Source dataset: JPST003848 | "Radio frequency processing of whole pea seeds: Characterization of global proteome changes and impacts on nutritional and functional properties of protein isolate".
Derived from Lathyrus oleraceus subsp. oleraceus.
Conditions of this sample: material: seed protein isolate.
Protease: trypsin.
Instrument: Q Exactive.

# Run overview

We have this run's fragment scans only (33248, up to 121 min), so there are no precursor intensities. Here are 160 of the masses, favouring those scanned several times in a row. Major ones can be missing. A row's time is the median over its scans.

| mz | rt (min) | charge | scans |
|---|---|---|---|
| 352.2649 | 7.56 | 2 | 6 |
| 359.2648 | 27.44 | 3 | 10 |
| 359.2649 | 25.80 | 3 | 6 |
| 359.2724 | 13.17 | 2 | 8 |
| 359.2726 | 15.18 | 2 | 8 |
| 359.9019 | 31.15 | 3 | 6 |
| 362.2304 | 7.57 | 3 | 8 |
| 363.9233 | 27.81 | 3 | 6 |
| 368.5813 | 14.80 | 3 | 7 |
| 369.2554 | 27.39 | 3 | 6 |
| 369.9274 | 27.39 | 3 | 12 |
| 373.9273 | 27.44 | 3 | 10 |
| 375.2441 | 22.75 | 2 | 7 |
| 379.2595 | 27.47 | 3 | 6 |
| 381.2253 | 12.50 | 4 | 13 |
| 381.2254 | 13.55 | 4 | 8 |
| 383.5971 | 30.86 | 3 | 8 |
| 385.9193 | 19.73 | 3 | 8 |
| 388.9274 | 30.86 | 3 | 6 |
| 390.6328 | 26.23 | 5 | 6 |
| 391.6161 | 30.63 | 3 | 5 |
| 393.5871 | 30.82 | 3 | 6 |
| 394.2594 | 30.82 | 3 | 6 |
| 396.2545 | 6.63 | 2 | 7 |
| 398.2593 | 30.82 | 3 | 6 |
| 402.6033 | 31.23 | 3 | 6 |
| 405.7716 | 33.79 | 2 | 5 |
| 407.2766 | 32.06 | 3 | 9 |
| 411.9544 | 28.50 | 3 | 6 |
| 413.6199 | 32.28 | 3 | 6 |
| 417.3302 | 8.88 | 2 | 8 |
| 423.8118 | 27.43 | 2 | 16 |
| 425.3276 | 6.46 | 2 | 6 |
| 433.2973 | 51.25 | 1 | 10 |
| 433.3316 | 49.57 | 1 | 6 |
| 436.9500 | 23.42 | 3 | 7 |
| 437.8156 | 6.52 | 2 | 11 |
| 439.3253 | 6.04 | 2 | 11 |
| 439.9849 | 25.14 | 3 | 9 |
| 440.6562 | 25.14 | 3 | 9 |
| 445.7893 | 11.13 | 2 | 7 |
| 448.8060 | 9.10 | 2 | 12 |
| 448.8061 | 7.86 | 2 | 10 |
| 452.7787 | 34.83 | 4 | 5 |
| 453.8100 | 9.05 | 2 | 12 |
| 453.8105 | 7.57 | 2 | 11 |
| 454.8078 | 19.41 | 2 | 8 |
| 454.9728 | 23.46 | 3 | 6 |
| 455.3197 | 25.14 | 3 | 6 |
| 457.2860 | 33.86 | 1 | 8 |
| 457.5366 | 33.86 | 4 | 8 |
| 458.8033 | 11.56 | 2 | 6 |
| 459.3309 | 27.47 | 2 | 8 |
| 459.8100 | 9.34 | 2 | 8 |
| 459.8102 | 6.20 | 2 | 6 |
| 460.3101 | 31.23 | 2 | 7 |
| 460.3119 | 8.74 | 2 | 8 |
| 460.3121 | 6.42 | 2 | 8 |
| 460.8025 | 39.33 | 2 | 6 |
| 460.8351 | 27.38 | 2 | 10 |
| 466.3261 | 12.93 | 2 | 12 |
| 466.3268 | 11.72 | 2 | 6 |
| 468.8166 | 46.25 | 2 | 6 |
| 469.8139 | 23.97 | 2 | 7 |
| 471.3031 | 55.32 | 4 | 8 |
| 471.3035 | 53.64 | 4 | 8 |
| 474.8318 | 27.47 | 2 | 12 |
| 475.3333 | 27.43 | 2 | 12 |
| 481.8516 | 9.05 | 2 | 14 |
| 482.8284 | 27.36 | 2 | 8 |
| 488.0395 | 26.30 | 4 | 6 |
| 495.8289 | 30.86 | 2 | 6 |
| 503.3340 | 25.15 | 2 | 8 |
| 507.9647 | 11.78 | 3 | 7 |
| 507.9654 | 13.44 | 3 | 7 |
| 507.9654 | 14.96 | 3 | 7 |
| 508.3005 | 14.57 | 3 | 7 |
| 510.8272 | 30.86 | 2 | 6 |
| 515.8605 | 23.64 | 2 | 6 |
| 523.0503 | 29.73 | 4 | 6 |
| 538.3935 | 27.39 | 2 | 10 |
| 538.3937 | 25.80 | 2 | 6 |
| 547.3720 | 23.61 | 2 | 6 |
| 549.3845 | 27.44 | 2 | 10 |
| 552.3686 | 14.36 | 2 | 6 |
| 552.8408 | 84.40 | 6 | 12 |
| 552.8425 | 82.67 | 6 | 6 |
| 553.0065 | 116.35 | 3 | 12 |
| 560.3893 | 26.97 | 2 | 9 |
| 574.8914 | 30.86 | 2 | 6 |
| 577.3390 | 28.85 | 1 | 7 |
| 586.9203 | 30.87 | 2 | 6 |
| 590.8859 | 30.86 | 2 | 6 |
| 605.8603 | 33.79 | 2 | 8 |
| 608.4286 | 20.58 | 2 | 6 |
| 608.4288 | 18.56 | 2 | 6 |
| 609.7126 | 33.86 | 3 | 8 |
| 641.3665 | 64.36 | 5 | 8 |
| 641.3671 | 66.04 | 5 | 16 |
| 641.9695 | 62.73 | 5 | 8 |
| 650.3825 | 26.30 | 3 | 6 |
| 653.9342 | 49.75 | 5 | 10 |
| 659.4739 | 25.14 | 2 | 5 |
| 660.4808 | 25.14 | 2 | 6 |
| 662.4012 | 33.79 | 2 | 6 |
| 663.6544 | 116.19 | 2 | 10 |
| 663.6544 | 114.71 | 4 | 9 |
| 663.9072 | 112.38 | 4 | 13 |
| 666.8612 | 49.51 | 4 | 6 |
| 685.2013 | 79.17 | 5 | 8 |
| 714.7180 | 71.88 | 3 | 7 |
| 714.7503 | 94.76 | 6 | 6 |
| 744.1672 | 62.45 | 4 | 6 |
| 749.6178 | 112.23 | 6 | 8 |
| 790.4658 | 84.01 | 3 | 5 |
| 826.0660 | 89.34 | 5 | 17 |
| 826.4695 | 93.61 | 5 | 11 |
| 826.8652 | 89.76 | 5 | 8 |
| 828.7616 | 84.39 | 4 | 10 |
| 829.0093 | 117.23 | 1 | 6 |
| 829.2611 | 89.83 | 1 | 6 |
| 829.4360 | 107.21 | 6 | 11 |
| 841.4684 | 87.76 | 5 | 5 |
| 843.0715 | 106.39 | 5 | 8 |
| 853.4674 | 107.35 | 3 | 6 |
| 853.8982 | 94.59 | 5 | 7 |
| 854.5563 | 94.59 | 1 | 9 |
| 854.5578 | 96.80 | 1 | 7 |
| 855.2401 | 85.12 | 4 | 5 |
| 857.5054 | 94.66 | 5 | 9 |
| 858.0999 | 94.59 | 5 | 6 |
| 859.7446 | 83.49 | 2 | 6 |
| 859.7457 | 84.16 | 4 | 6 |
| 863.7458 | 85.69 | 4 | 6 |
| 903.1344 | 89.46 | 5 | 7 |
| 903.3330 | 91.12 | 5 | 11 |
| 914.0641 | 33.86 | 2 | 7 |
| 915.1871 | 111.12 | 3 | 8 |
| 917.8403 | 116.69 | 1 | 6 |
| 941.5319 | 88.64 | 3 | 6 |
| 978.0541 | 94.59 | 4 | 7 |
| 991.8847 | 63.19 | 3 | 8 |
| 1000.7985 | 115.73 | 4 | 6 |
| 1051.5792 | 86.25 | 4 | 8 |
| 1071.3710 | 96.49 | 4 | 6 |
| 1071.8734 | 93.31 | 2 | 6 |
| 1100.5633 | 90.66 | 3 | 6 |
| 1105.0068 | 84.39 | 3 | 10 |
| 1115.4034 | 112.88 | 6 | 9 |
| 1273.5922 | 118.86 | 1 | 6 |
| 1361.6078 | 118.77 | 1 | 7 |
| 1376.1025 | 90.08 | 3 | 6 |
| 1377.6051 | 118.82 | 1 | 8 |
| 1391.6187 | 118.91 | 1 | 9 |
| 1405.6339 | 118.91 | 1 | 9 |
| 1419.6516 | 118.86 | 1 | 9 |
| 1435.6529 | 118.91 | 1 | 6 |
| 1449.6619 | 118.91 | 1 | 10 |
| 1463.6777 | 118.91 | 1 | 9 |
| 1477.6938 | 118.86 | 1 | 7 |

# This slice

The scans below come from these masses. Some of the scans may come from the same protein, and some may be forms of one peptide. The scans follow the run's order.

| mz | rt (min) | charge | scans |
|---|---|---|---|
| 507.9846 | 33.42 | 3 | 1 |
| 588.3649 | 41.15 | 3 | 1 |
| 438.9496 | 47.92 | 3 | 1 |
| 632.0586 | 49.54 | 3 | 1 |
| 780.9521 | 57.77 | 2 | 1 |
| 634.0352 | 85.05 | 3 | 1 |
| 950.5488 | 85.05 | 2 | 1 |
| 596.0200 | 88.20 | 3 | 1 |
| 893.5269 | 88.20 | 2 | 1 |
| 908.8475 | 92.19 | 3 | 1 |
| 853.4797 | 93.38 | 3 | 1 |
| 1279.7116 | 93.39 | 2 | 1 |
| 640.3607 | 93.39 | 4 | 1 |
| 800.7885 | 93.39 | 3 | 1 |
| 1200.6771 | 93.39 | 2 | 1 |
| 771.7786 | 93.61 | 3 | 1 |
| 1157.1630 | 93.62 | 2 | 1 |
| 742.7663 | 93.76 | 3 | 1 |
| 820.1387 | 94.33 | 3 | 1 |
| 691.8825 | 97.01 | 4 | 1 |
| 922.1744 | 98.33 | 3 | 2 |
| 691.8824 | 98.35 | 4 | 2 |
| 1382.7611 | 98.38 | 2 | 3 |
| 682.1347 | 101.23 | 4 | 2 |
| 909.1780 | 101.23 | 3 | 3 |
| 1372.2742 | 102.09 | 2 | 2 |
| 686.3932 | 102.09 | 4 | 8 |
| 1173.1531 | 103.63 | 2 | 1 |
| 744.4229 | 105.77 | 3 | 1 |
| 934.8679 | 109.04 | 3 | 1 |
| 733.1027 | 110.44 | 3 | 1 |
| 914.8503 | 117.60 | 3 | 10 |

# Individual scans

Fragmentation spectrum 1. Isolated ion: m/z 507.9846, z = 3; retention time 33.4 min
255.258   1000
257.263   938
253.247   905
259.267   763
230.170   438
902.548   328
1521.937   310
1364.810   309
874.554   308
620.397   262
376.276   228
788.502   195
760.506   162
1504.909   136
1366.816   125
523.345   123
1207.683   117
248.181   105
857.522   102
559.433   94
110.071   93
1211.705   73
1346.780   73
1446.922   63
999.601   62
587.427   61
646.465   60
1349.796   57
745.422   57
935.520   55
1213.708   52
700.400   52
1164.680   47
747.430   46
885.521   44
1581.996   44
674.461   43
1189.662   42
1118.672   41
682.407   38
Plausible peptides:
1. [+229.1629]-K[+229.1629]SNNPFK[+229.1629] | secure
Fragment matches: 376.276 [y1]; 523.345 [y2]; 620.397 [y3]; 935.520 [y6]; 587.427 [b1]; 674.461 [b2]; 788.502 [b3]; 902.548 [b4]; 999.601 [b5]; 885.521 [b4-NH3]; 559.433 [a1]; 646.465 [a2]; 760.506 [a3]; 874.554 [a4]; 1521.937 [parent]; 230.170 [intact tag]

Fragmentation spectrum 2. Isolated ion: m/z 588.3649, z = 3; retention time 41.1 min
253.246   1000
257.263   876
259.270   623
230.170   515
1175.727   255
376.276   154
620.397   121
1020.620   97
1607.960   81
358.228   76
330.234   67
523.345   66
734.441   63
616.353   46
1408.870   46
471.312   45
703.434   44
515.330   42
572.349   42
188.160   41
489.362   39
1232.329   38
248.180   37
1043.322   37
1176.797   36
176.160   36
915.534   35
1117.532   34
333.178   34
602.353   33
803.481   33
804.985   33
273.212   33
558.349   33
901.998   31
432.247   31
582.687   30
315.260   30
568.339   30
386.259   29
Compared with scan 1, the neutral mass is about 241.14 Da heavier. Shared peaks include scan 1's y1, y2 and y3.
Plausible peptides:
1. [+229.1629]-QLK[+229.1629]SNNPFK[+229.1629] | secure
Fragment matches: 376.276 [y1]; 523.345 [y2]; 620.397 [y3]; 734.441 [y4]; 703.434 [y8++]; 358.228 [b1]; 471.312 [b2]; 515.330 [b5++]; 572.349 [b6++]; 330.234 [a1]; 582.687 [parent-NH3+++]; 230.170 [intact tag]

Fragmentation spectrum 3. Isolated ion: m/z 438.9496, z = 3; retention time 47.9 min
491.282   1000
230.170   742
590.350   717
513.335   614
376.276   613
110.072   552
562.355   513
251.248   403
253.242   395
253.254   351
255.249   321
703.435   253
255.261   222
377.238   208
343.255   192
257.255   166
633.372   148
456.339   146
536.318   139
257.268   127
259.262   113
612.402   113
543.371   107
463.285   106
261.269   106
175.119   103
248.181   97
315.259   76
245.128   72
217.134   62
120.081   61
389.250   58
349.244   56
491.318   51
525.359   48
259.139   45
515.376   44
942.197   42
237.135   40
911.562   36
Plausible peptides:
1. [+229.1629]-FNVLVHK[+229.1629] | probable
Fragment matches: 376.276 [y1]; 513.335 [y2]; 612.402 [y3]; 377.238 [b1]; 491.282 [b2]; 590.350 [b3]; 703.435 [b4]; 349.244 [a1]; 463.285 [a2]; 562.355 [a3]; 237.135 [VH internal]; 110.072 [Imm-H]; 120.081 [Imm-F]; 230.170 [intact tag]
Looks chimeric with: [+229.1629]-LLSHPFLTR (3+, m/z 438.27): 175.119 [y1]; 389.250 [y3]; 456.339 [b2]; 536.318 [y4]; 543.371 [b3]; 633.372 [y5]

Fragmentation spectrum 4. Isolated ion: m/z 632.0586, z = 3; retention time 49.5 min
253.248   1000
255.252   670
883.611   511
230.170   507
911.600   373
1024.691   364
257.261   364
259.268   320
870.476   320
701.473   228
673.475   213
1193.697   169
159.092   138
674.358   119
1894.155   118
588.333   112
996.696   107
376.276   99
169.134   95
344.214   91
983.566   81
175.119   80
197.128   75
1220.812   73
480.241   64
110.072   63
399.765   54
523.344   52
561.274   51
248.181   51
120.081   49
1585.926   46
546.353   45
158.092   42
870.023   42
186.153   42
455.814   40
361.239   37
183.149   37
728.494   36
Plausible peptides:
1. [+229.1629]-NK[+229.1629]PILPVLNSQGR | secure
Fragment matches: 175.119 [y1]; 561.274 [y5]; 674.358 [y6]; 870.476 [y8]; 983.566 [y9]; 1193.697 [y11]; 344.214 [b1]; 701.473 [b2]; 399.765 [b3++]; 911.600 [b4]; 1024.691 [b5]; 1220.812 [b7]; 158.092 [y1-NH3]; 673.475 [a2]; 883.611 [a4]; 996.696 [a5]; 1894.155 [parent]; 230.170 [intact tag]

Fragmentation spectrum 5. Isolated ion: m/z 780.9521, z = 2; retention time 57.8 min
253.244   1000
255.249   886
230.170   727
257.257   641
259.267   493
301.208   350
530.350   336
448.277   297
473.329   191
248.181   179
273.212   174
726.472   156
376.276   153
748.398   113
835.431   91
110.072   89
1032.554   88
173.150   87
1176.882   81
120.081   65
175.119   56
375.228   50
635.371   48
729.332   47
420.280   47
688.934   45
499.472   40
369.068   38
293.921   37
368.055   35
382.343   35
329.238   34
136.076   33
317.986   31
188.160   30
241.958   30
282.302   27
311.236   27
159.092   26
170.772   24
Plausible peptides:
1. [+229.1629]-AFWNSPVGPK[+229.1629] | secure
Fragment matches: 376.276 [y1]; 473.329 [y2]; 530.350 [y3]; 726.472 [y5]; 301.208 [b1]; 448.277 [b2]; 748.398 [b4]; 835.431 [b5]; 273.212 [a1]; 420.280 [a2]; 120.081 [Imm-F]; 159.092 [Imm-W]; 230.170 [intact tag]

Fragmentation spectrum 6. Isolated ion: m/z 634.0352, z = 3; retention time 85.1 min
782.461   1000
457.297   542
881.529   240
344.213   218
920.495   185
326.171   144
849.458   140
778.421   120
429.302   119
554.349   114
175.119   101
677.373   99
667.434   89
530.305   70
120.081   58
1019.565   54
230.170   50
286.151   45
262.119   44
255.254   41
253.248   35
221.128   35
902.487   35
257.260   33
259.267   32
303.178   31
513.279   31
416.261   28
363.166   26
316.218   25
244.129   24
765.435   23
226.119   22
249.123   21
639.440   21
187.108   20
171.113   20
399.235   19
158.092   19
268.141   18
Plausible peptides:
1. [+229.1629]-NLPLDVVAATFNLQR | secure
Fragment matches: 175.119 [y1]; 303.178 [y2]; 416.261 [y3]; 530.305 [y4]; 677.373 [y5]; 778.421 [y6]; 849.458 [y7]; 920.495 [y8]; 1019.565 [y9]; 344.213 [b1]; 457.297 [b2]; 554.349 [b3]; 667.434 [b4]; 782.461 [b5]; 881.529 [b6]; 158.092 [y1-NH3]; 286.151 [y2-NH3]; 399.235 [y3-NH3]; 513.279 [y4-NH3]; 902.487 [y8-H2O]; 765.435 [b5-NH3]; 316.218 [a1]; 429.302 [a2]; 639.440 [a4]; 171.113 [VA internal]; 221.128 [TF-CO internal]; 226.119 [AAT-H2O internal]; 244.129 [AAT internal]; 249.123 [TF internal]; 262.119 [FN internal]; 326.171 [PLD internal]; 363.166 [TFN internal]; 120.081 [Imm-F]; 230.170 [intact tag]

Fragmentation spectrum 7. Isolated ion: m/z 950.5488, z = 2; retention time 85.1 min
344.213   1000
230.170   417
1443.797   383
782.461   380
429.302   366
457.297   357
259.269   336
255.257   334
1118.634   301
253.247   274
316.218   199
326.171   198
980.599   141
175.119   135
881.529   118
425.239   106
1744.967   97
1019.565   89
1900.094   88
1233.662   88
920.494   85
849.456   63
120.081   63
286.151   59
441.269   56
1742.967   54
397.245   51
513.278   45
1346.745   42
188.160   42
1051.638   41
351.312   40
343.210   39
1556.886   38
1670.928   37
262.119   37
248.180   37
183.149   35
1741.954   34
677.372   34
The same neutral mass as scan 6, at another charge and at about the same time. Recurring here: scan 6's b2, b5, b6, y1, y5, y7, y8 and y9.
Plausible peptides:
1. [+229.1629]-NLPLDVVAATFNLQR | secure
Fragment matches: 175.119 [y1]; 677.372 [y5]; 849.456 [y7]; 920.494 [y8]; 1019.565 [y9]; 1118.634 [y10]; 1233.662 [y11]; 1346.745 [y12]; 1443.797 [y13]; 1556.886 [y14]; 344.213 [b1]; 457.297 [b2]; 782.461 [b5]; 881.529 [b6]; 980.599 [b7]; 1051.638 [b8]; 286.151 [y2-NH3]; 513.278 [y4-NH3]; 316.218 [a1]; 429.302 [a2]; 1900.094 [parent]; 262.119 [FN internal]; 326.171 [PLD internal]; 425.239 [PLDV internal]; 120.081 [Imm-F]; 230.170 [intact tag]

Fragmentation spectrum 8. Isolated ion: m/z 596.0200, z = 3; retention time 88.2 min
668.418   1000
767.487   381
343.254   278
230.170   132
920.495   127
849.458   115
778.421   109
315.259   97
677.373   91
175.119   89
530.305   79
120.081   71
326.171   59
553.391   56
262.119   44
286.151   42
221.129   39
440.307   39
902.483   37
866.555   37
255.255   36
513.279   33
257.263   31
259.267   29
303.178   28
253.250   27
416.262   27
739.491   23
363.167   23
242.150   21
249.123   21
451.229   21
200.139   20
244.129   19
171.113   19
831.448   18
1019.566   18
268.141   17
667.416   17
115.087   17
Against scan 7, the neutral mass is about 114.04 Da lighter. The peaks in common include that scan's y1, y5, y7, y8 and y9. Shifted by that mass: scan 7's b2 to 343.254 (b1 here), b5 to 668.418 (b4 here), b6 to 767.487 (b5 here), b7 to 866.555 (b6 here).
Plausible peptides:
1. [+229.1629]-LPLDVVAATFNLQR | secure
Fragment matches: 175.119 [y1]; 303.178 [y2]; 416.262 [y3]; 530.305 [y4]; 677.373 [y5]; 778.421 [y6]; 849.458 [y7]; 920.495 [y8]; 1019.566 [y9]; 343.254 [b1]; 440.307 [b2]; 553.391 [b3]; 668.418 [b4]; 767.487 [b5]; 866.555 [b6]; 286.151 [y2-NH3]; 513.279 [y4-NH3]; 831.448 [y7-H2O]; 902.483 [y8-H2O]; 315.259 [a1]; 739.491 [a5]; 171.113 [VA internal]; 221.129 [TF-CO internal]; 242.150 [LQ internal]; 244.129 [AAT internal]; 249.123 [TF internal]; 262.119 [FN internal]; 326.171 [PLD internal]; 363.167 [TFN internal]; 120.081 [Imm-F]; 230.170 [intact tag]

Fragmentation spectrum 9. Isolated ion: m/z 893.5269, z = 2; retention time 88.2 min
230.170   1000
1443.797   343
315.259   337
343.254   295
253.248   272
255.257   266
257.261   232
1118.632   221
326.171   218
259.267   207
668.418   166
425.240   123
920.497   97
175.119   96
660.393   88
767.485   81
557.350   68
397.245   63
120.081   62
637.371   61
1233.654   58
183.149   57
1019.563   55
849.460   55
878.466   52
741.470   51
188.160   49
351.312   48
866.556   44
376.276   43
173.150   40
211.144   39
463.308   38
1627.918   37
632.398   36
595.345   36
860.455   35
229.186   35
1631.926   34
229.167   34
Same neutral mass as scan 8, in a different charge state and at about the same time. Recurring here: that scan's b1, b4, b5, b6, y1, y7, y8 and y9.
Plausible peptides:
1. [+229.1629]-LPLDVVAATFNLQR | secure
Fragment matches: 175.119 [y1]; 849.460 [y7]; 920.497 [y8]; 1019.563 [y9]; 1118.632 [y10]; 1233.654 [y11]; 1443.797 [y13]; 343.254 [b1]; 668.418 [b4]; 767.485 [b5]; 866.556 [b6]; 315.259 [a1]; 326.171 [PLD internal]; 425.240 [PLDV internal]; 595.345 [PLDVVA internal]; 120.081 [Imm-F]; 230.170 [intact tag]

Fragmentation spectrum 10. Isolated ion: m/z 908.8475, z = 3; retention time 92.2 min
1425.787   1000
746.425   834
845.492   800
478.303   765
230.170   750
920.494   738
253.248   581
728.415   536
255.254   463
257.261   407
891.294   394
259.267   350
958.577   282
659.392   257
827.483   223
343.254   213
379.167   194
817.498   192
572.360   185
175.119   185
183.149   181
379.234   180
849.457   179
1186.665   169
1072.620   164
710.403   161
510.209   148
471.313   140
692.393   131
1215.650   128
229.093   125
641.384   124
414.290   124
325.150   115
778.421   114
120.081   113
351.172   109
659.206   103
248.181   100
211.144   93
Against scan 6, the neutral mass is about 824.44 Da heavier. The peaks in common include that scan's y1, y6, y7 and y8.
Plausible peptides:
1. [+229.1629]-LAGTSSVINNLPLD[-18.0106]VVAATFNLQR | probable
Fragment matches: 175.119 [y1]; 778.421 [y6]; 849.457 [y7]; 920.494 [y8]; 1215.650 [y11]; 1425.787 [y13]; 343.254 [b1]; 414.290 [b2]; 471.313 [b3]; 572.360 [b4]; 659.392 [b5]; 746.425 [b6]; 845.492 [b7]; 958.577 [b8]; 1072.620 [b9]; 1186.665 [b10]; 641.384 [b5-H2O]; 728.415 [b6-H2O]; 827.483 [b7-H2O]; 817.498 [a7]; 183.149 [LP-CO internal]; 211.144 [LP internal]; 229.093 [NN internal]; 120.081 [Imm-F]; 230.170 [intact tag]

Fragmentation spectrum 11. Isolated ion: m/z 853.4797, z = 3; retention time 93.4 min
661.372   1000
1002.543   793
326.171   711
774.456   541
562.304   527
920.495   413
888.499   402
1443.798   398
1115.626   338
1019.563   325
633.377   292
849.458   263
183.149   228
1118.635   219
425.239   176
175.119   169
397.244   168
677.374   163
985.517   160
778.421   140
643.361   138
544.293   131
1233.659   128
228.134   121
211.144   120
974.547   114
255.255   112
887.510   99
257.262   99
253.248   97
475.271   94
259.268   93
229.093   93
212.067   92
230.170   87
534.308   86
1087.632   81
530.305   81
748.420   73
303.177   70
Against scan 6, the neutral mass is about 658.33 Da heavier. The peaks in common include scan 6's y1, y2, y4, y5, y6, y7, y8 and y9. Moved by the same mass: that scan's b1 to 1002.543 (b8 here), b2 to 1115.626 (b9 here).
Plausible peptides:
1. [+229.1629]-GTSSVINNLPLDVVAATFNLQR | secure
Fragment matches: 175.119 [y1]; 303.177 [y2]; 530.305 [y4]; 677.374 [y5]; 778.421 [y6]; 849.458 [y7]; 920.495 [y8]; 1019.563 [y9]; 1118.635 [y10]; 1233.659 [y11]; 1443.798 [y13]; 475.271 [b3]; 562.304 [b4]; 661.372 [b5]; 774.456 [b6]; 888.499 [b7]; 1002.543 [b8]; 1115.626 [b9]; 544.293 [b4-H2O]; 643.361 [b5-H2O]; 985.517 [b8-NH3]; 534.308 [a4]; 633.377 [a5]; 974.547 [a8]; 1087.632 [a9]; 183.149 [LP-CO internal]; 211.144 [LP internal]; 228.134 [IN internal]; 229.093 [NN internal]; 326.171 [PLD internal]; 425.239 [PLDV internal]; 230.170 [intact tag]

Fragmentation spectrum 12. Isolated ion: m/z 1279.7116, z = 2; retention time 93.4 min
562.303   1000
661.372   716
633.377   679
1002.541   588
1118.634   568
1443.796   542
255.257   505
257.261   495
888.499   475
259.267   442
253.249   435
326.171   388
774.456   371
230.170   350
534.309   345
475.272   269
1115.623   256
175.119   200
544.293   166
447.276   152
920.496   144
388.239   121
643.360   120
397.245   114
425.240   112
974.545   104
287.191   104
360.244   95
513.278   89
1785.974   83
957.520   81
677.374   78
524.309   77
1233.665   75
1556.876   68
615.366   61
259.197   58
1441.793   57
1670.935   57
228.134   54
The same neutral mass as scan 11, in a different charge state and at about the same time. Recurring here: scan 11's b8, b9, y1, y5, y8, y10, y11 and y13.
Plausible peptides:
1. [+229.1629]-GTSSVINNLPLDVVAATFNLQR | secure
Fragment matches: 175.119 [y1]; 677.374 [y5]; 920.496 [y8]; 1118.634 [y10]; 1233.665 [y11]; 1443.796 [y13]; 1556.876 [y14]; 1670.935 [y15]; 287.191 [b1]; 388.239 [b2]; 475.272 [b3]; 562.303 [b4]; 661.372 [b5]; 774.456 [b6]; 888.499 [b7]; 1002.541 [b8]; 1115.623 [b9]; 513.278 [y4-NH3]; 544.293 [b4-H2O]; 643.360 [b5-H2O]; 259.197 [a1]; 360.244 [a2]; 447.276 [a3]; 534.309 [a4]; 633.377 [a5]; 974.545 [a8]; 228.134 [IN internal]; 326.171 [PLD internal]; 425.240 [PLDV internal]; 524.309 [PLDVV internal]; 230.170 [intact tag]

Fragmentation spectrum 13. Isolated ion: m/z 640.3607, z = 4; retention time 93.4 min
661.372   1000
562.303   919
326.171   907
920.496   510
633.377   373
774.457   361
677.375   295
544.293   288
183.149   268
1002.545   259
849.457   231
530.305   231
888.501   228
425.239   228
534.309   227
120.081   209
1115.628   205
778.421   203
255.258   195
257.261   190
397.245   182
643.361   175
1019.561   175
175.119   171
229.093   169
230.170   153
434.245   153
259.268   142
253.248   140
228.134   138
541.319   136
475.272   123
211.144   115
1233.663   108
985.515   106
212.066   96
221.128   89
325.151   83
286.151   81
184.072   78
Same neutral mass as scan 11, in a different charge state and at about the same time. The peaks in common include scan 11's y1, y4, y5, y6, y7, y8, y9 and y11.
Plausible peptides:
1. [+229.1629]-GTSSVINNLPLDVVAATFNLQR | secure
Fragment matches: 175.119 [y1]; 530.305 [y4]; 677.375 [y5]; 778.421 [y6]; 849.457 [y7]; 920.496 [y8]; 1019.561 [y9]; 1233.663 [y11]; 475.272 [b3]; 562.303 [b4]; 661.372 [b5]; 774.457 [b6]; 888.501 [b7]; 1002.545 [b8]; 1115.628 [b9]; 286.151 [y2-NH3]; 544.293 [b4-H2O]; 643.361 [b5-H2O]; 985.515 [b8-NH3]; 534.309 [a4]; 633.377 [a5]; 183.149 [LP-CO internal]; 211.144 [LP internal]; 228.134 [IN internal]; 229.093 [NN internal]; 326.171 [PLD internal]; 425.239 [PLDV internal]; 120.081 [Imm-F]; 230.170 [intact tag]

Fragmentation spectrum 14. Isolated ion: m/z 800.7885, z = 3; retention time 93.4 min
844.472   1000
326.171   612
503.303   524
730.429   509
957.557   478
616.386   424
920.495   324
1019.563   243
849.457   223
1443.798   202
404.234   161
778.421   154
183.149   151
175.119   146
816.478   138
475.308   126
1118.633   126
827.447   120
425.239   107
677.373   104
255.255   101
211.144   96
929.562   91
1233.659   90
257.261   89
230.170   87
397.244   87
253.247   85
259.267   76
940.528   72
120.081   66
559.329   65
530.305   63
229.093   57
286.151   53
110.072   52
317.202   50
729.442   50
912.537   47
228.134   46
Compared with scan 12, the neutral mass is about 158.06 Da lighter. Recurring here: that scan's y1, y5, y8, y10, y11 and y13. Moved by the same mass: scan 12's b3 to 317.202 (b1 here), b4 to 404.234 (b2 here), b5 to 503.303 (b3 here), b6 to 616.386 (b4 here), b7 to 730.429 (b5 here).
Plausible peptides:
1. [+229.1629]-SSVINNLPLDVVAATFNLQR | secure
Fragment matches: 175.119 [y1]; 530.305 [y4]; 677.373 [y5]; 778.421 [y6]; 849.457 [y7]; 920.495 [y8]; 1019.563 [y9]; 1118.633 [y10]; 1233.659 [y11]; 1443.798 [y13]; 317.202 [b1]; 404.234 [b2]; 503.303 [b3]; 616.386 [b4]; 730.429 [b5]; 844.472 [b6]; 957.557 [b7]; 286.151 [y2-NH3]; 827.447 [b6-NH3]; 940.528 [b7-NH3]; 475.308 [a3]; 816.478 [a6]; 929.562 [a7]; 183.149 [LP-CO internal]; 211.144 [LP internal]; 228.134 [IN internal]; 229.093 [NN internal]; 326.171 [PLD internal]; 425.239 [PLDV internal]; 120.081 [Imm-F]; 230.170 [intact tag]

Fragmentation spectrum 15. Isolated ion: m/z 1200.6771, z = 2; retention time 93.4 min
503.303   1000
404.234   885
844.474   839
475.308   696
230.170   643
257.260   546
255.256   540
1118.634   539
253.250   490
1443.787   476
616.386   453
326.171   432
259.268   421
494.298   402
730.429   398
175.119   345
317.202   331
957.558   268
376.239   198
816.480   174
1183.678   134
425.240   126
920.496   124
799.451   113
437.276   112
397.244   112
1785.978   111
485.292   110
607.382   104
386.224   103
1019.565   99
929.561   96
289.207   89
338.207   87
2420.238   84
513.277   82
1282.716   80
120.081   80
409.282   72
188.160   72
Same neutral mass as scan 14, at another charge and at about the same time. Shared peaks include scan 14's b5, b6, b7, y1, y8, y9, y10 and y13.
Plausible peptides:
1. [+229.1629]-SSVINNLPLDVVAATFNLQR | secure
Fragment matches: 175.119 [y1]; 920.496 [y8]; 1019.565 [y9]; 1118.634 [y10]; 1443.787 [y13]; 317.202 [b1]; 404.234 [b2]; 503.303 [b3]; 616.386 [b4]; 730.429 [b5]; 844.474 [b6]; 957.558 [b7]; 1282.716 [b10]; 513.277 [y4-NH3]; 386.224 [b2-H2O]; 485.292 [b3-H2O]; 289.207 [a1]; 376.239 [a2]; 475.308 [a3]; 816.480 [a6]; 929.561 [a7]; 326.171 [PLD internal]; 425.240 [PLDV internal]; 120.081 [Imm-F]; 230.170 [intact tag]

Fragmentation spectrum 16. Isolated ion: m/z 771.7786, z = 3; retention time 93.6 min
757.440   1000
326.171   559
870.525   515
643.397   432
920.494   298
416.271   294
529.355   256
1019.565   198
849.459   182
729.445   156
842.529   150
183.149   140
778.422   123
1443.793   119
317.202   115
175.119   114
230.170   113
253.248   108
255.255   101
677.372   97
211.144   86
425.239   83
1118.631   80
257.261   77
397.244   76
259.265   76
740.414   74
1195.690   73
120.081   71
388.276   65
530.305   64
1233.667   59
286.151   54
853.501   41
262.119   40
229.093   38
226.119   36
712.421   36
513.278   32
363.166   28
Relative to scan 15, this peptide measures about 87.03 Da lighter. Recurring here: scan 15's b1, y1, y8, y9, y10 and y13. Moved by the same mass: scan 15's b3 to 416.271 (b2 here), b4 to 529.355 (b3 here), b5 to 643.397 (b4 here), b6 to 757.440 (b5 here), b7 to 870.525 (b6 here).
Plausible peptides:
1. [+229.1629]-SVINNLPLDVVAATFNLQR | secure
Fragment matches: 175.119 [y1]; 530.305 [y4]; 677.372 [y5]; 778.422 [y6]; 849.459 [y7]; 920.494 [y8]; 1019.565 [y9]; 1118.631 [y10]; 1233.667 [y11]; 1443.793 [y13]; 317.202 [b1]; 416.271 [b2]; 529.355 [b3]; 643.397 [b4]; 757.440 [b5]; 870.525 [b6]; 1195.690 [b9]; 286.151 [y2-NH3]; 513.278 [y4-NH3]; 740.414 [b5-NH3]; 853.501 [b6-NH3]; 388.276 [a2]; 729.445 [a5]; 842.529 [a6]; 183.149 [LP-CO internal]; 211.144 [LP internal]; 229.093 [NN internal]; 262.119 [FN internal]; 326.171 [PLD internal]; 363.166 [TFN internal]; 425.239 [PLDV internal]; 120.081 [Imm-F]; 230.170 [intact tag]

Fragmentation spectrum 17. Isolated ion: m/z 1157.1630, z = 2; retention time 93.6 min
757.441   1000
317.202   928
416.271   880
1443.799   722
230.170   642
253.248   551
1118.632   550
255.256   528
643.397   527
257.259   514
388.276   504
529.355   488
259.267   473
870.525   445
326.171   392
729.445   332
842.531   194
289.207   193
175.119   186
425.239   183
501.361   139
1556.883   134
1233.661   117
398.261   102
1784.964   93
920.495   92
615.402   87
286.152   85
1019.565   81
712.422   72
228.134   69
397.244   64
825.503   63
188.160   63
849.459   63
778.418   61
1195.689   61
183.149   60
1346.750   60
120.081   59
The same neutral mass as scan 16, in a different charge state and at about the same time. The peaks in common include scan 16's y1, y6, y7, y8, y9, y10, y11 and y13.
Plausible peptides:
1. [+229.1629]-SVINNLPLDVVAATFNLQR | secure
Fragment matches: 175.119 [y1]; 778.418 [y6]; 849.459 [y7]; 920.495 [y8]; 1019.565 [y9]; 1118.632 [y10]; 1233.661 [y11]; 1346.750 [y12]; 1443.799 [y13]; 1556.883 [y14]; 1784.964 [y16]; 317.202 [b1]; 416.271 [b2]; 529.355 [b3]; 643.397 [b4]; 757.441 [b5]; 870.525 [b6]; 1195.689 [b9]; 286.152 [y2-NH3]; 398.261 [b2-H2O]; 289.207 [a1]; 388.276 [a2]; 501.361 [a3]; 615.402 [a4]; 729.445 [a5]; 842.531 [a6]; 228.134 [IN internal]; 326.171 [PLD internal]; 425.239 [PLDV internal]; 120.081 [Imm-F]; 230.170 [intact tag]

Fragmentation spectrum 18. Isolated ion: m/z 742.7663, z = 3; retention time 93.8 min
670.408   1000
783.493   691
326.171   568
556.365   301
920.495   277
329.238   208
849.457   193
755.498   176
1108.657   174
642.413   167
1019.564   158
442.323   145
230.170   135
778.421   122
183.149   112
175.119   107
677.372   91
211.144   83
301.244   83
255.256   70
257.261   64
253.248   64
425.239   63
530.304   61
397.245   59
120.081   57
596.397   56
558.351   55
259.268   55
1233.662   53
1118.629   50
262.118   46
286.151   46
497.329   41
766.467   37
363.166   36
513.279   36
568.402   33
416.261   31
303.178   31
Compared with scan 17, this peptide measures about 87.03 Da lighter. The peaks in common include that scan's y1, y6, y7, y8, y9, y10 and y11. Shifted by that mass: that scan's b2 to 329.238 (b1 here), b3 to 442.323 (b2 here), b4 to 556.365 (b3 here), b5 to 670.408 (b4 here), b6 to 783.493 (b5 here).
Plausible peptides:
1. [+229.1629]-VINNLPLDVVAATFNLQR | secure
Fragment matches: 175.119 [y1]; 303.178 [y2]; 416.261 [y3]; 530.304 [y4]; 677.372 [y5]; 778.421 [y6]; 849.457 [y7]; 920.495 [y8]; 1019.564 [y9]; 1118.629 [y10]; 1233.662 [y11]; 329.238 [b1]; 442.323 [b2]; 556.365 [b3]; 670.408 [b4]; 783.493 [b5]; 1108.657 [b8]; 286.151 [y2-NH3]; 513.279 [y4-NH3]; 766.467 [b5-NH3]; 301.244 [a1]; 642.413 [a4]; 755.498 [a5]; 183.149 [LP-CO internal]; 211.144 [LP internal]; 262.118 [FN internal]; 326.171 [PLD internal]; 363.166 [TFN internal]; 425.239 [PLDV internal]; 120.081 [Imm-F]; 230.170 [intact tag]

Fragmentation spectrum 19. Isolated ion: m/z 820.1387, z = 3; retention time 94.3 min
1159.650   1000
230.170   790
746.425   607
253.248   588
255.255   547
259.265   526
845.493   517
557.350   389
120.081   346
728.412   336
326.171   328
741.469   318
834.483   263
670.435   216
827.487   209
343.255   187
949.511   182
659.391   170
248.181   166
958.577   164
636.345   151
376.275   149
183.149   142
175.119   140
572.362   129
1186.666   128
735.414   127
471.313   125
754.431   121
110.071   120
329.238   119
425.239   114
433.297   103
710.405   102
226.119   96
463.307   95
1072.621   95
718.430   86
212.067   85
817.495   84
Relative to scan 10, this peptide measures about 266.13 Da lighter. The peaks in common include that scan's b3, b4, b5, b6, b7, b8, b9 and b10. Moved by the same mass: that scan's y13 to 1159.650 (y11 here).
Plausible peptides:
1. [+229.1629]-LAGTSSVINNLPLDVVAATFNL | probable
Fragment matches: 834.483 [y8]; 1159.650 [y11]; 343.255 [b1]; 471.313 [b3]; 572.362 [b4]; 659.391 [b5]; 746.425 [b6]; 845.493 [b7]; 958.577 [b8]; 1072.621 [b9]; 1186.666 [b10]; 728.412 [b6-H2O]; 827.487 [b7-H2O]; 718.430 [a6]; 817.495 [a7]; 326.171 [PLD internal]; 425.239 [PLDV internal]; 120.081 [Imm-F]; 230.170 [intact tag]

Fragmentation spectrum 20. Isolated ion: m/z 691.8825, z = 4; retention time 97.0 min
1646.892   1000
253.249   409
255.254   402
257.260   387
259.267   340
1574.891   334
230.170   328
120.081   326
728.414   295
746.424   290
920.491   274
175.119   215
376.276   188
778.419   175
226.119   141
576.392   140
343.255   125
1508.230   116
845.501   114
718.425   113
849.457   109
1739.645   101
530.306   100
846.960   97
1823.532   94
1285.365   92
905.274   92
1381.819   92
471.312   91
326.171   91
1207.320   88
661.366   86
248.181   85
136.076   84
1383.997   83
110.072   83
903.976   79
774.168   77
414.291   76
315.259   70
Relative to scan 10, this peptide measures about 39.98 Da heavier. Shared peaks include scan 10's b1, b2, b3, b6, y1, y6, y7 and y8.
Plausible peptides:
1. [+229.1629]-LAGTSSVINNLPLDVVAATFNLQR and a sodium ion in place of a proton (+21.982 Da), position not fixed by the fragments | probable
Fragment matches: 175.119 [y1]; 530.306 [y4]; 778.419 [y6]; 849.457 [y7]; 920.491 [y8]; 846.960 [y15++]; 903.976 [y16++]; 343.255 [b1]; 414.291 [b2]; 471.312 [b3]; 746.424 [b6]; 1646.892 [b14]; 728.414 [b6-H2O]; 315.259 [a1]; 718.425 [a6]; 120.081 [Imm-F]; 230.170 [intact tag]

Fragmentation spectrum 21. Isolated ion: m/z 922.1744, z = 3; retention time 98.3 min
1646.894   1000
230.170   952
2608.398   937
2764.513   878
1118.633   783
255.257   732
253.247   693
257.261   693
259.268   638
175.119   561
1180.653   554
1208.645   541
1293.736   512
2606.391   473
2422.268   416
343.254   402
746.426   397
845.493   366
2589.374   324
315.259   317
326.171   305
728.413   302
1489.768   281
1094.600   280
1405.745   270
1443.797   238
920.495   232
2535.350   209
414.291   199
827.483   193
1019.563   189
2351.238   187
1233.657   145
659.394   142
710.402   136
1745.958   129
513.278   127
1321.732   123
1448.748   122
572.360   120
Plausible peptides: none found

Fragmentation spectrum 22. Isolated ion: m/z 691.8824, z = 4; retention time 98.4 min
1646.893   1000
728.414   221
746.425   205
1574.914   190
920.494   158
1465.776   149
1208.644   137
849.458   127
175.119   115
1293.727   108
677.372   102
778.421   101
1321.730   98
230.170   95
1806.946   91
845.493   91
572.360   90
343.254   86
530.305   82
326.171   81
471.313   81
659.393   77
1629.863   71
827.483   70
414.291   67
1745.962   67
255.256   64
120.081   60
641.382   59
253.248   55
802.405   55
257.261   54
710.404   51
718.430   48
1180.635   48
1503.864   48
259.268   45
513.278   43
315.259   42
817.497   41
The same precursor as scan 20. Shared peaks include scan 20's b3, b6, b14, y1, y4, y6, y7 and y8.
Plausible peptides:
1. [+229.1629]-LAGTSSVINNLPLDVVAATFNLQR plus a sodium ion in place of a proton (+21.982 Da), site not determined | probable
Fragment matches: 175.119 [y1]; 530.305 [y4]; 677.372 [y5]; 778.421 [y6]; 849.458 [y7]; 920.494 [y8]; 1465.776 [y13]; 1806.946 [y16]; 343.254 [b1]; 414.291 [b2]; 471.313 [b3]; 572.360 [b4]; 659.393 [b5]; 746.425 [b6]; 845.493 [b7]; 1646.893 [b14]; 1745.962 [b15]; 513.278 [y4-NH3]; 641.382 [b5-H2O]; 728.414 [b6-H2O]; 827.483 [b7-H2O]; 1629.863 [b14-NH3]; 315.259 [a1]; 718.430 [a6]; 817.497 [a7]; 120.081 [Imm-F]; 230.170 [intact tag]

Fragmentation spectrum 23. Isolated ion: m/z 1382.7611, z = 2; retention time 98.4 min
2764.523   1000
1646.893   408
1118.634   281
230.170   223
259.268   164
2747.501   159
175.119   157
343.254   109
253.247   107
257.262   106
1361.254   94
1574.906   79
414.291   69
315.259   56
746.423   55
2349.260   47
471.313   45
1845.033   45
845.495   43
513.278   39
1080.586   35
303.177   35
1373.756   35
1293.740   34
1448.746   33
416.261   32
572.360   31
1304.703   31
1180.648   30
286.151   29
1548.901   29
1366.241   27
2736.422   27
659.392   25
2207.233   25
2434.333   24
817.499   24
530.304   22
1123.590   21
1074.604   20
The same neutral mass as scan 20, at another charge. Recurring here: scan 20's b1, b2, b3, b6, b14, y1 and y4.
Plausible peptides:
1. [+229.1629]-LAGTSSVINNLPLDVVAATFNLQR with a sodium ion in place of a proton (+21.982 Da); the site is not settled | probable
Fragment matches: 175.119 [y1]; 303.177 [y2]; 416.261 [y3]; 530.304 [y4]; 1118.634 [y10]; 343.254 [b1]; 414.291 [b2]; 471.313 [b3]; 572.360 [b4]; 659.392 [b5]; 746.423 [b6]; 845.495 [b7]; 1646.893 [b14]; 1845.033 [b16]; 2349.260 [b21]; 286.151 [y2-NH3]; 513.278 [y4-NH3]; 1448.746 [y13-NH3]; 315.259 [a1]; 817.499 [a7]; 1373.756 [parent-H2O++]; 2764.523 [parent]; 230.170 [intact tag]

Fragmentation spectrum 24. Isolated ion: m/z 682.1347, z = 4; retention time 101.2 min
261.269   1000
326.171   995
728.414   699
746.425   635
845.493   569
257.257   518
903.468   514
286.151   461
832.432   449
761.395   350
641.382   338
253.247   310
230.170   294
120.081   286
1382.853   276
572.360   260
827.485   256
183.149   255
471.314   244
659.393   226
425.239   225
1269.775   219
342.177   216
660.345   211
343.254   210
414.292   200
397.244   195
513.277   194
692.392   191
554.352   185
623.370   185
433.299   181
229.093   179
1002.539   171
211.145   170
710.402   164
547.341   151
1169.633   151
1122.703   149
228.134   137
Plausible peptides:
1. [+229.1629]-LAGTSSVINNLPLDVVAATFN[-17.0265]LQR | uncertain
2. [+229.1629]-LAGTSSVINNLPLDVVAATFNLQ[-17.0265]R | outside chance
Fragment matches for the first candidate: 513.277 [y4]; 660.345 [y5]; 761.395 [y6]; 832.432 [y7]; 903.468 [y8]; 1002.539 [y9]; 343.254 [b1]; 414.292 [b2]; 471.314 [b3]; 572.360 [b4]; 659.393 [b5]; 746.425 [b6]; 845.493 [b7]; 286.151 [y2-NH3]; 554.352 [b4-H2O]; 641.382 [b5-H2O]; 728.414 [b6-H2O]; 827.485 [b7-H2O]; 1169.633 [b10-NH3]; 183.149 [LP-CO internal]; 211.145 [LP internal]; 228.134 [IN internal]; 229.093 [NN internal]; 326.171 [PLD internal]; 342.177 [INN internal]; 425.239 [PLDV internal]; 120.081 [Imm-F]; 230.170 [intact tag]

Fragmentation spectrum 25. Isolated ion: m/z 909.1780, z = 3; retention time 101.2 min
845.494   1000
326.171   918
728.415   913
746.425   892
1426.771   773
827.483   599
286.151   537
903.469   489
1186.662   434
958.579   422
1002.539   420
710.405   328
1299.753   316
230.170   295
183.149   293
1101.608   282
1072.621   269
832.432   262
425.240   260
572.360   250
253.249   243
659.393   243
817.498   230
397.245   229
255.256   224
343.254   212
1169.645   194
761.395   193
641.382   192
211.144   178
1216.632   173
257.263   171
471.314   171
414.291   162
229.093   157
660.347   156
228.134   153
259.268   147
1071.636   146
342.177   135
Plausible peptides:
1. [+229.1629]-LAGTSSVINNLPLDVVAATFN[-17.0265]LQR | uncertain
2. [+229.1629]-LAGTSSVINNLPLDVVAATFNLQ[-17.0265]R | outside chance
Fragment matches for the first candidate: 660.347 [y5]; 761.395 [y6]; 832.432 [y7]; 903.469 [y8]; 1002.539 [y9]; 1101.608 [y10]; 1216.632 [y11]; 1426.771 [y13]; 343.254 [b1]; 414.291 [b2]; 471.314 [b3]; 572.360 [b4]; 659.393 [b5]; 746.425 [b6]; 845.494 [b7]; 958.579 [b8]; 1072.621 [b9]; 1186.662 [b10]; 1299.753 [b11]; 286.151 [y2-NH3]; 641.382 [b5-H2O]; 728.415 [b6-H2O]; 827.483 [b7-H2O]; 1169.645 [b10-NH3]; 817.498 [a7]; 183.149 [LP-CO internal]; 211.144 [LP internal]; 228.134 [IN internal]; 229.093 [NN internal]; 326.171 [PLD internal]; 342.177 [INN internal]; 425.240 [PLDV internal]; 230.170 [intact tag]

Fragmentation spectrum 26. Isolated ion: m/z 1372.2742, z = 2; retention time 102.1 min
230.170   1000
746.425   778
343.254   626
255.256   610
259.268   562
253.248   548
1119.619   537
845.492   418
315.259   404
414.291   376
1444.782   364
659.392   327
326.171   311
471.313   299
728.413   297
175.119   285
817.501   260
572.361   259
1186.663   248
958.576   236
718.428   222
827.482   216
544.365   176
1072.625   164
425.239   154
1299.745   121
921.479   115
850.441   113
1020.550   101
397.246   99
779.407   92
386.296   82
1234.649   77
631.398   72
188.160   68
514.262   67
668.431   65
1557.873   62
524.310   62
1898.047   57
Against scan 10, the neutral mass is about 19.01 Da heavier. The peaks in common include scan 10's b4, b5, b6, b7, b8, b9, b10 and y1. Moved by the same mass: scan 10's y11 to 1234.649, y13 to 1444.782.
Plausible peptides:
1. [+229.1629]-LAGTSSVINNLPLDVVAATFNLQ[+0.9840]R | favoured
2. [+229.1629]-LAGTSSVINNLPLDVVAATFN[+0.9840]LQR | outside chance
Fragment matches for the first candidate: 175.119 [y1]; 779.407 [y6]; 850.441 [y7]; 921.479 [y8]; 1020.550 [y9]; 1119.619 [y10]; 1234.649 [y11]; 1444.782 [y13]; 1557.873 [y14]; 343.254 [b1]; 414.291 [b2]; 471.313 [b3]; 572.361 [b4]; 659.392 [b5]; 746.425 [b6]; 845.492 [b7]; 958.576 [b8]; 1072.625 [b9]; 1186.663 [b10]; 1299.745 [b11]; 514.262 [y4-NH3]; 728.413 [b6-H2O]; 827.482 [b7-H2O]; 315.259 [a1]; 386.296 [a2]; 544.365 [a4]; 631.398 [a5]; 718.428 [a6]; 817.501 [a7]; 326.171 [PLD internal]; 425.239 [PLDV internal]; 524.310 [PLDVV internal]; 230.170 [intact tag]

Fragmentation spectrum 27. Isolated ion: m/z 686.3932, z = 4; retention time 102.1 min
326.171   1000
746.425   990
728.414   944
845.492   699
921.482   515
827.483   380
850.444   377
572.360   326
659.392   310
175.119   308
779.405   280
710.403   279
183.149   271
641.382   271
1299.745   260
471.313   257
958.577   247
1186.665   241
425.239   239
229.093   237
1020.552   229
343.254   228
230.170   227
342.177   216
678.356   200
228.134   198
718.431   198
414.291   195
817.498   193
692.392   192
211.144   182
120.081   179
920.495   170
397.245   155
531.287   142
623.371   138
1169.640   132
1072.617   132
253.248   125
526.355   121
Against scan 10, the neutral mass is about 18.02 Da heavier. Recurring here: that scan's b5, b6, b7, b8, b9, b10, y1 and y8.
Plausible peptides:
1. [+229.1629]-LAGTSSVINNLPLDVVAATFNLQR | secure
Fragment matches: 175.119 [y1]; 920.495 [y8]; 343.254 [b1]; 414.291 [b2]; 471.313 [b3]; 572.360 [b4]; 659.392 [b5]; 746.425 [b6]; 845.492 [b7]; 958.577 [b8]; 1072.617 [b9]; 1186.665 [b10]; 1299.745 [b11]; 641.382 [b5-H2O]; 728.414 [b6-H2O]; 827.483 [b7-H2O]; 1169.640 [b10-NH3]; 718.431 [a6]; 817.498 [a7]; 183.149 [LP-CO internal]; 211.144 [LP internal]; 228.134 [IN internal]; 229.093 [NN internal]; 326.171 [PLD internal]; 342.177 [INN internal]; 425.239 [PLDV internal]; 120.081 [Imm-F]; 230.170 [intact tag]

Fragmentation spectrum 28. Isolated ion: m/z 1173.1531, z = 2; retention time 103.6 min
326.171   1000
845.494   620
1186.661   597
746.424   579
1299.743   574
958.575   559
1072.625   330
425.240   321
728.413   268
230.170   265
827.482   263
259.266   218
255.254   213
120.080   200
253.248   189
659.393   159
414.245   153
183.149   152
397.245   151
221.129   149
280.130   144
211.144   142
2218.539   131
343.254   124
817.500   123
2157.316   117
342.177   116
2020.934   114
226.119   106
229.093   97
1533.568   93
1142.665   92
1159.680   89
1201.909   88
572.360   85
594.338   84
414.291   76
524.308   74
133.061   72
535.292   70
Against scan 19, this peptide measures about 113.10 Da lighter. The peaks in common include that scan's b1, b4, b5, b6, b7, b8, b9 and b10.
Plausible peptides:
1. [+229.1629]-LAGTSSVINNLPLDVVAATFN | secure
Fragment matches: 133.061 [y1]; 280.130 [y2]; 343.254 [b1]; 414.291 [b2]; 572.360 [b4]; 659.393 [b5]; 746.424 [b6]; 845.494 [b7]; 958.575 [b8]; 1072.625 [b9]; 1186.661 [b10]; 1299.743 [b11]; 728.413 [b6-H2O]; 827.482 [b7-H2O]; 817.500 [a7]; 183.149 [LP-CO internal]; 211.144 [LP internal]; 229.093 [NN internal]; 326.171 [PLD internal]; 342.177 [INN internal]; 425.240 [PLDV internal]; 524.308 [PLDVV internal]; 120.080 [Imm-F]; 230.170 [intact tag]

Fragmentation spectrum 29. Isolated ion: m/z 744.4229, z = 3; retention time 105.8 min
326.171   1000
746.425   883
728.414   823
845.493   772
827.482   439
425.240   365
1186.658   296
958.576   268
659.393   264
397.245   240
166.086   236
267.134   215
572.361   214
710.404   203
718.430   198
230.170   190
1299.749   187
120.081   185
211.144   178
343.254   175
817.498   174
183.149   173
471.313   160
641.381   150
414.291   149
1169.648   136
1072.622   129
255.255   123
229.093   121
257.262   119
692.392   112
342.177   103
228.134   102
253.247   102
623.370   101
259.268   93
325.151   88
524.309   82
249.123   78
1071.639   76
Compared with scan 28, the neutral mass is about 114.04 Da lighter. Shared peaks include scan 28's b4, b5, b6, b7, b8, b9, b10 and b11. Moved by the same mass: scan 28's y2 to 166.086 (y1 here).
Plausible peptides:
1. [+229.1629]-LAGTSSVINNLPLDVVAATF | secure
Fragment matches: 166.086 [y1]; 267.134 [y2]; 343.254 [b1]; 414.291 [b2]; 471.313 [b3]; 572.361 [b4]; 659.393 [b5]; 746.425 [b6]; 845.493 [b7]; 958.576 [b8]; 1072.622 [b9]; 1186.658 [b10]; 1299.749 [b11]; 249.123 [y2-H2O]; 641.381 [b5-H2O]; 728.414 [b6-H2O]; 827.482 [b7-H2O]; 718.430 [a6]; 817.498 [a7]; 183.149 [LP-CO internal]; 211.144 [LP internal]; 228.134 [IN internal]; 229.093 [NN internal]; 326.171 [PLD internal]; 342.177 [INN internal]; 425.240 [PLDV internal]; 524.309 [PLDVV internal]; 120.081 [Imm-F]; 230.170 [intact tag]

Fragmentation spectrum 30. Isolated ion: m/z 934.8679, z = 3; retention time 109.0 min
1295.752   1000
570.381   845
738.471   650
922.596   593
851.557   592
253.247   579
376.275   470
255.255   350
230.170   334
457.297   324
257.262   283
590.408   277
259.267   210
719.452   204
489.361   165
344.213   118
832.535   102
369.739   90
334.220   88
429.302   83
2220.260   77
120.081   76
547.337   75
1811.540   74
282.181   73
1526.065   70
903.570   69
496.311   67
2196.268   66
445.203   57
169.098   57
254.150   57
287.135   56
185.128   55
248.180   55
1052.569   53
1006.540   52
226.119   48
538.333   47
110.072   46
Plausible peptides:
1. [+229.1629]-NIIPAIASTNAIISAAC[+45.9877]ALETLK[+229.1629] | probable
Fragment matches: 376.275 [y1]; 489.361 [y2]; 590.408 [y3]; 719.452 [y4]; 832.535 [y5]; 903.570 [y6]; 1052.569 [y7]; 344.213 [b1]; 457.297 [b2]; 570.381 [b3]; 738.471 [b5]; 851.557 [b6]; 922.596 [b7]; 1295.752 [b11]; 429.302 [a2]; 169.098 [PA internal]; 185.128 [AI internal]; 282.181 [IPA internal]; 287.135 [TNA internal]; 230.170 [intact tag]

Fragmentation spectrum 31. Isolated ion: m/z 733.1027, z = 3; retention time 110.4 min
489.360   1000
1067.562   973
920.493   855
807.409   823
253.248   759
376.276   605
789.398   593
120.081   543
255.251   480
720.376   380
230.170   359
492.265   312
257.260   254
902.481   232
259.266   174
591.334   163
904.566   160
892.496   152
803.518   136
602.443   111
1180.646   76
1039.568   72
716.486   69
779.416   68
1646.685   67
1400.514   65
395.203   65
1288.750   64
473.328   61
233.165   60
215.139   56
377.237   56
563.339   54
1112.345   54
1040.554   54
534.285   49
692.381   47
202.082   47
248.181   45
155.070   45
Plausible peptides:
1. [+229.1629]-FDVESLFILTSNILK[+229.1629] | secure
Fragment matches: 376.276 [y1]; 489.360 [y2]; 602.443 [y3]; 716.486 [y4]; 803.518 [y5]; 904.566 [y6]; 377.237 [b1]; 492.265 [b2]; 591.334 [b3]; 720.376 [b4]; 807.409 [b5]; 920.493 [b6]; 1067.562 [b7]; 1180.646 [b8]; 789.398 [b5-H2O]; 902.481 [b6-H2O]; 563.339 [a3]; 692.381 [a4]; 779.416 [a5]; 892.496 [a6]; 1039.568 [a7]; 202.082 [SN internal]; 215.139 [LT internal]; 120.081 [Imm-F]; 230.170 [intact tag]

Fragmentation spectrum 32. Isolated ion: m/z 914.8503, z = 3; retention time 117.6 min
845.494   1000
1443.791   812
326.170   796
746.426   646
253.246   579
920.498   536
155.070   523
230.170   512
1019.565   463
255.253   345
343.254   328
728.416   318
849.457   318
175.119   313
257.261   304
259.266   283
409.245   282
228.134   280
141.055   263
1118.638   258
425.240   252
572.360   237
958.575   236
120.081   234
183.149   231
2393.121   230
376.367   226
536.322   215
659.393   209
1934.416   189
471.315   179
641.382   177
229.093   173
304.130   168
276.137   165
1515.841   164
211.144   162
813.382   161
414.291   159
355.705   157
The same neutral mass as scan 27, at another charge, but 16 min later. Recurring here: scan 27's b3, b4, b5, b6, b7, b8, y1 and y8.
Plausible peptides:
1. [+229.1629]-LAGTSSVINNLPLDVVAATFNLQR | secure
Fragment matches: 175.119 [y1]; 849.457 [y7]; 920.498 [y8]; 1019.565 [y9]; 1118.638 [y10]; 1443.791 [y13]; 343.254 [b1]; 414.291 [b2]; 471.315 [b3]; 572.360 [b4]; 659.393 [b5]; 746.426 [b6]; 845.494 [b7]; 958.575 [b8]; 641.382 [b5-H2O]; 728.416 [b6-H2O]; 183.149 [LP-CO internal]; 211.144 [LP internal]; 228.134 [IN internal]; 229.093 [NN internal]; 326.170 [PLD internal]; 425.240 [PLDV internal]; 120.081 [Imm-F]; 230.170 [intact tag]

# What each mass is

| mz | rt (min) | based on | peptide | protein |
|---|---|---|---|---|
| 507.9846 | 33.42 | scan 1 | [+229.1629]-K[+229.1629]SNNPFK[+229.1629] | LEGA2 (or a close relative) |
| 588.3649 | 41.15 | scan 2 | [+229.1629]-QLK[+229.1629]SNNPFK[+229.1629] | LEGA2 (or a close relative) |
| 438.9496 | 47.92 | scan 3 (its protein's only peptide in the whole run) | [+229.1629]-FNVLVHK[+229.1629] | Transmembrane 9 superfamily member (A0A9D4X7D0) (rests on one peptide) |
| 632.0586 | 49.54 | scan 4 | [+229.1629]-NK[+229.1629]PILPVLNSQGR | Sieve element occlusion (A0A9D4W9K0) |
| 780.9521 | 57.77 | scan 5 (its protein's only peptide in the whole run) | [+229.1629]-AFWNSPVGPK[+229.1629] | Mitochondrial pyruvate carrier (A0A9D4WJ99) (rests on one peptide) |
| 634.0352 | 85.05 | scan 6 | [+229.1629]-NLPLDVVAATFNLQR | LEGA2 (or a close relative) |
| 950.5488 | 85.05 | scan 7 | [+229.1629]-NLPLDVVAATFNLQR | LEGA2 (or a close relative) |
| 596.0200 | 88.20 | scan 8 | [+229.1629]-LPLDVVAATFNLQR | LEGA2 (or a close relative) |
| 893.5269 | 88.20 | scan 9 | [+229.1629]-LPLDVVAATFNLQR | LEGA2 (or a close relative) |
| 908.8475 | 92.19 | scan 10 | [+229.1629]-LAGTSSVINNLPLD[-18.0106]VVAATFNLQR | LEGA2 (or a close relative) |
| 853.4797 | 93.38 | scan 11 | [+229.1629]-GTSSVINNLPLDVVAATFNLQR | LEGA2 (or a close relative) |
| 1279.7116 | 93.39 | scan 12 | [+229.1629]-GTSSVINNLPLDVVAATFNLQR | LEGA2 (or a close relative) |
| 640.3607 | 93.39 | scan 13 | [+229.1629]-GTSSVINNLPLDVVAATFNLQR | LEGA2 (or a close relative) |
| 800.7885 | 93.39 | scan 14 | [+229.1629]-SSVINNLPLDVVAATFNLQR | LEGA2 (or a close relative) |
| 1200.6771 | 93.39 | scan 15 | [+229.1629]-SSVINNLPLDVVAATFNLQR | LEGA2 (or a close relative) |
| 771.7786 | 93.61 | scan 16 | [+229.1629]-SVINNLPLDVVAATFNLQR | LEGA2 (or a close relative) |
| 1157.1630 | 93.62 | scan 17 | [+229.1629]-SVINNLPLDVVAATFNLQR | LEGA2 (or a close relative) |
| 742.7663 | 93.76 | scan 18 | [+229.1629]-VINNLPLDVVAATFNLQR | LEGA2 (or a close relative) |
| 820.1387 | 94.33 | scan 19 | [+229.1629]-LAGTSSVINNLPLDVVAATFNL | LEGA2 (or a close relative) |
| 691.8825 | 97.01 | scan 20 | [+229.1629]-LAGTSSVINNLPLDVVAATFNLQR plus a sodium ion in place of a proton (+21.982 Da), site not determined | LEGA2 (or a close relative) |
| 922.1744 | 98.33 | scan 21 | unknown | - |
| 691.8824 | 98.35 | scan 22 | [+229.1629]-LAGTSSVINNLPLDVVAATFNLQR with a sodium ion in place of a proton (+21.982 Da) (unlocalised) | LEGA2 (or a close relative) |
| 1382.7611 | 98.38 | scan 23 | [+229.1629]-LAGTSSVINNLPLDVVAATFNLQR + a sodium ion in place of a proton (+21.982 Da) (site open) | LEGA2 (or a close relative) |
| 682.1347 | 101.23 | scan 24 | [+229.1629]-LAGTSSVINNLPLDVVAATFN[-17.0265]LQR (only a guess) | LEGA2 (or a close relative), if the peptide is right |
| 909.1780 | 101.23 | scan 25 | [+229.1629]-LAGTSSVINNLPLDVVAATFN[-17.0265]LQR (only a guess) | LEGA2 (or a close relative), if the peptide is right |
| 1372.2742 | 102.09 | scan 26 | [+229.1629]-LAGTSSVINNLPLDVVAATFNLQ[+0.9840]R (site uncertain) | LEGA2 (or a close relative) |
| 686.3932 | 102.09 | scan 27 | [+229.1629]-LAGTSSVINNLPLDVVAATFNLQR | LEGA2 (or a close relative) |
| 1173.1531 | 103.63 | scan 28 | [+229.1629]-LAGTSSVINNLPLDVVAATFN | LEGA2 (or a close relative) |
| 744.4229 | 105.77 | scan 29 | [+229.1629]-LAGTSSVINNLPLDVVAATF | LEGA2 (or a close relative) |
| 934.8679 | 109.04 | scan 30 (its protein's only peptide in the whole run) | [+229.1629]-NIIPAIASTNAIISAAC[+45.9877]ALETLK[+229.1629] | NEDD8-activating enzyme E1 catalytic subunit (A0A9D4X836) (rests on one peptide) |
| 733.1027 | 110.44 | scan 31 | [+229.1629]-FDVESLFILTSNILK[+229.1629] | Sieve element occlusion (A0A9D4W9K0) |
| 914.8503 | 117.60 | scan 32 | [+229.1629]-LAGTSSVINNLPLDVVAATFNLQR | LEGA2 (or a close relative) |

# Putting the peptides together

- Scans 1, 2, 6, 7, 8, 9, 10, 11, 12, 13, 14, 15, 16, 17, 18, 19, 20, 22, 23, 26, 27, 28, 29 and 32: 12 peptides of Legumin A2 (LEGA2, P15838). These scans cover residues 470-493 and 498-506 of its 520 residues. Each could also come from a close relative. Scans 24 and 25 may belong here too.
- Scans 4 and 31: 2 peptides of Sieve element occlusion (KIW84_063245, A0A9D4W9K0). These scans cover residues 65-79 and 443-455 of its 715 residues.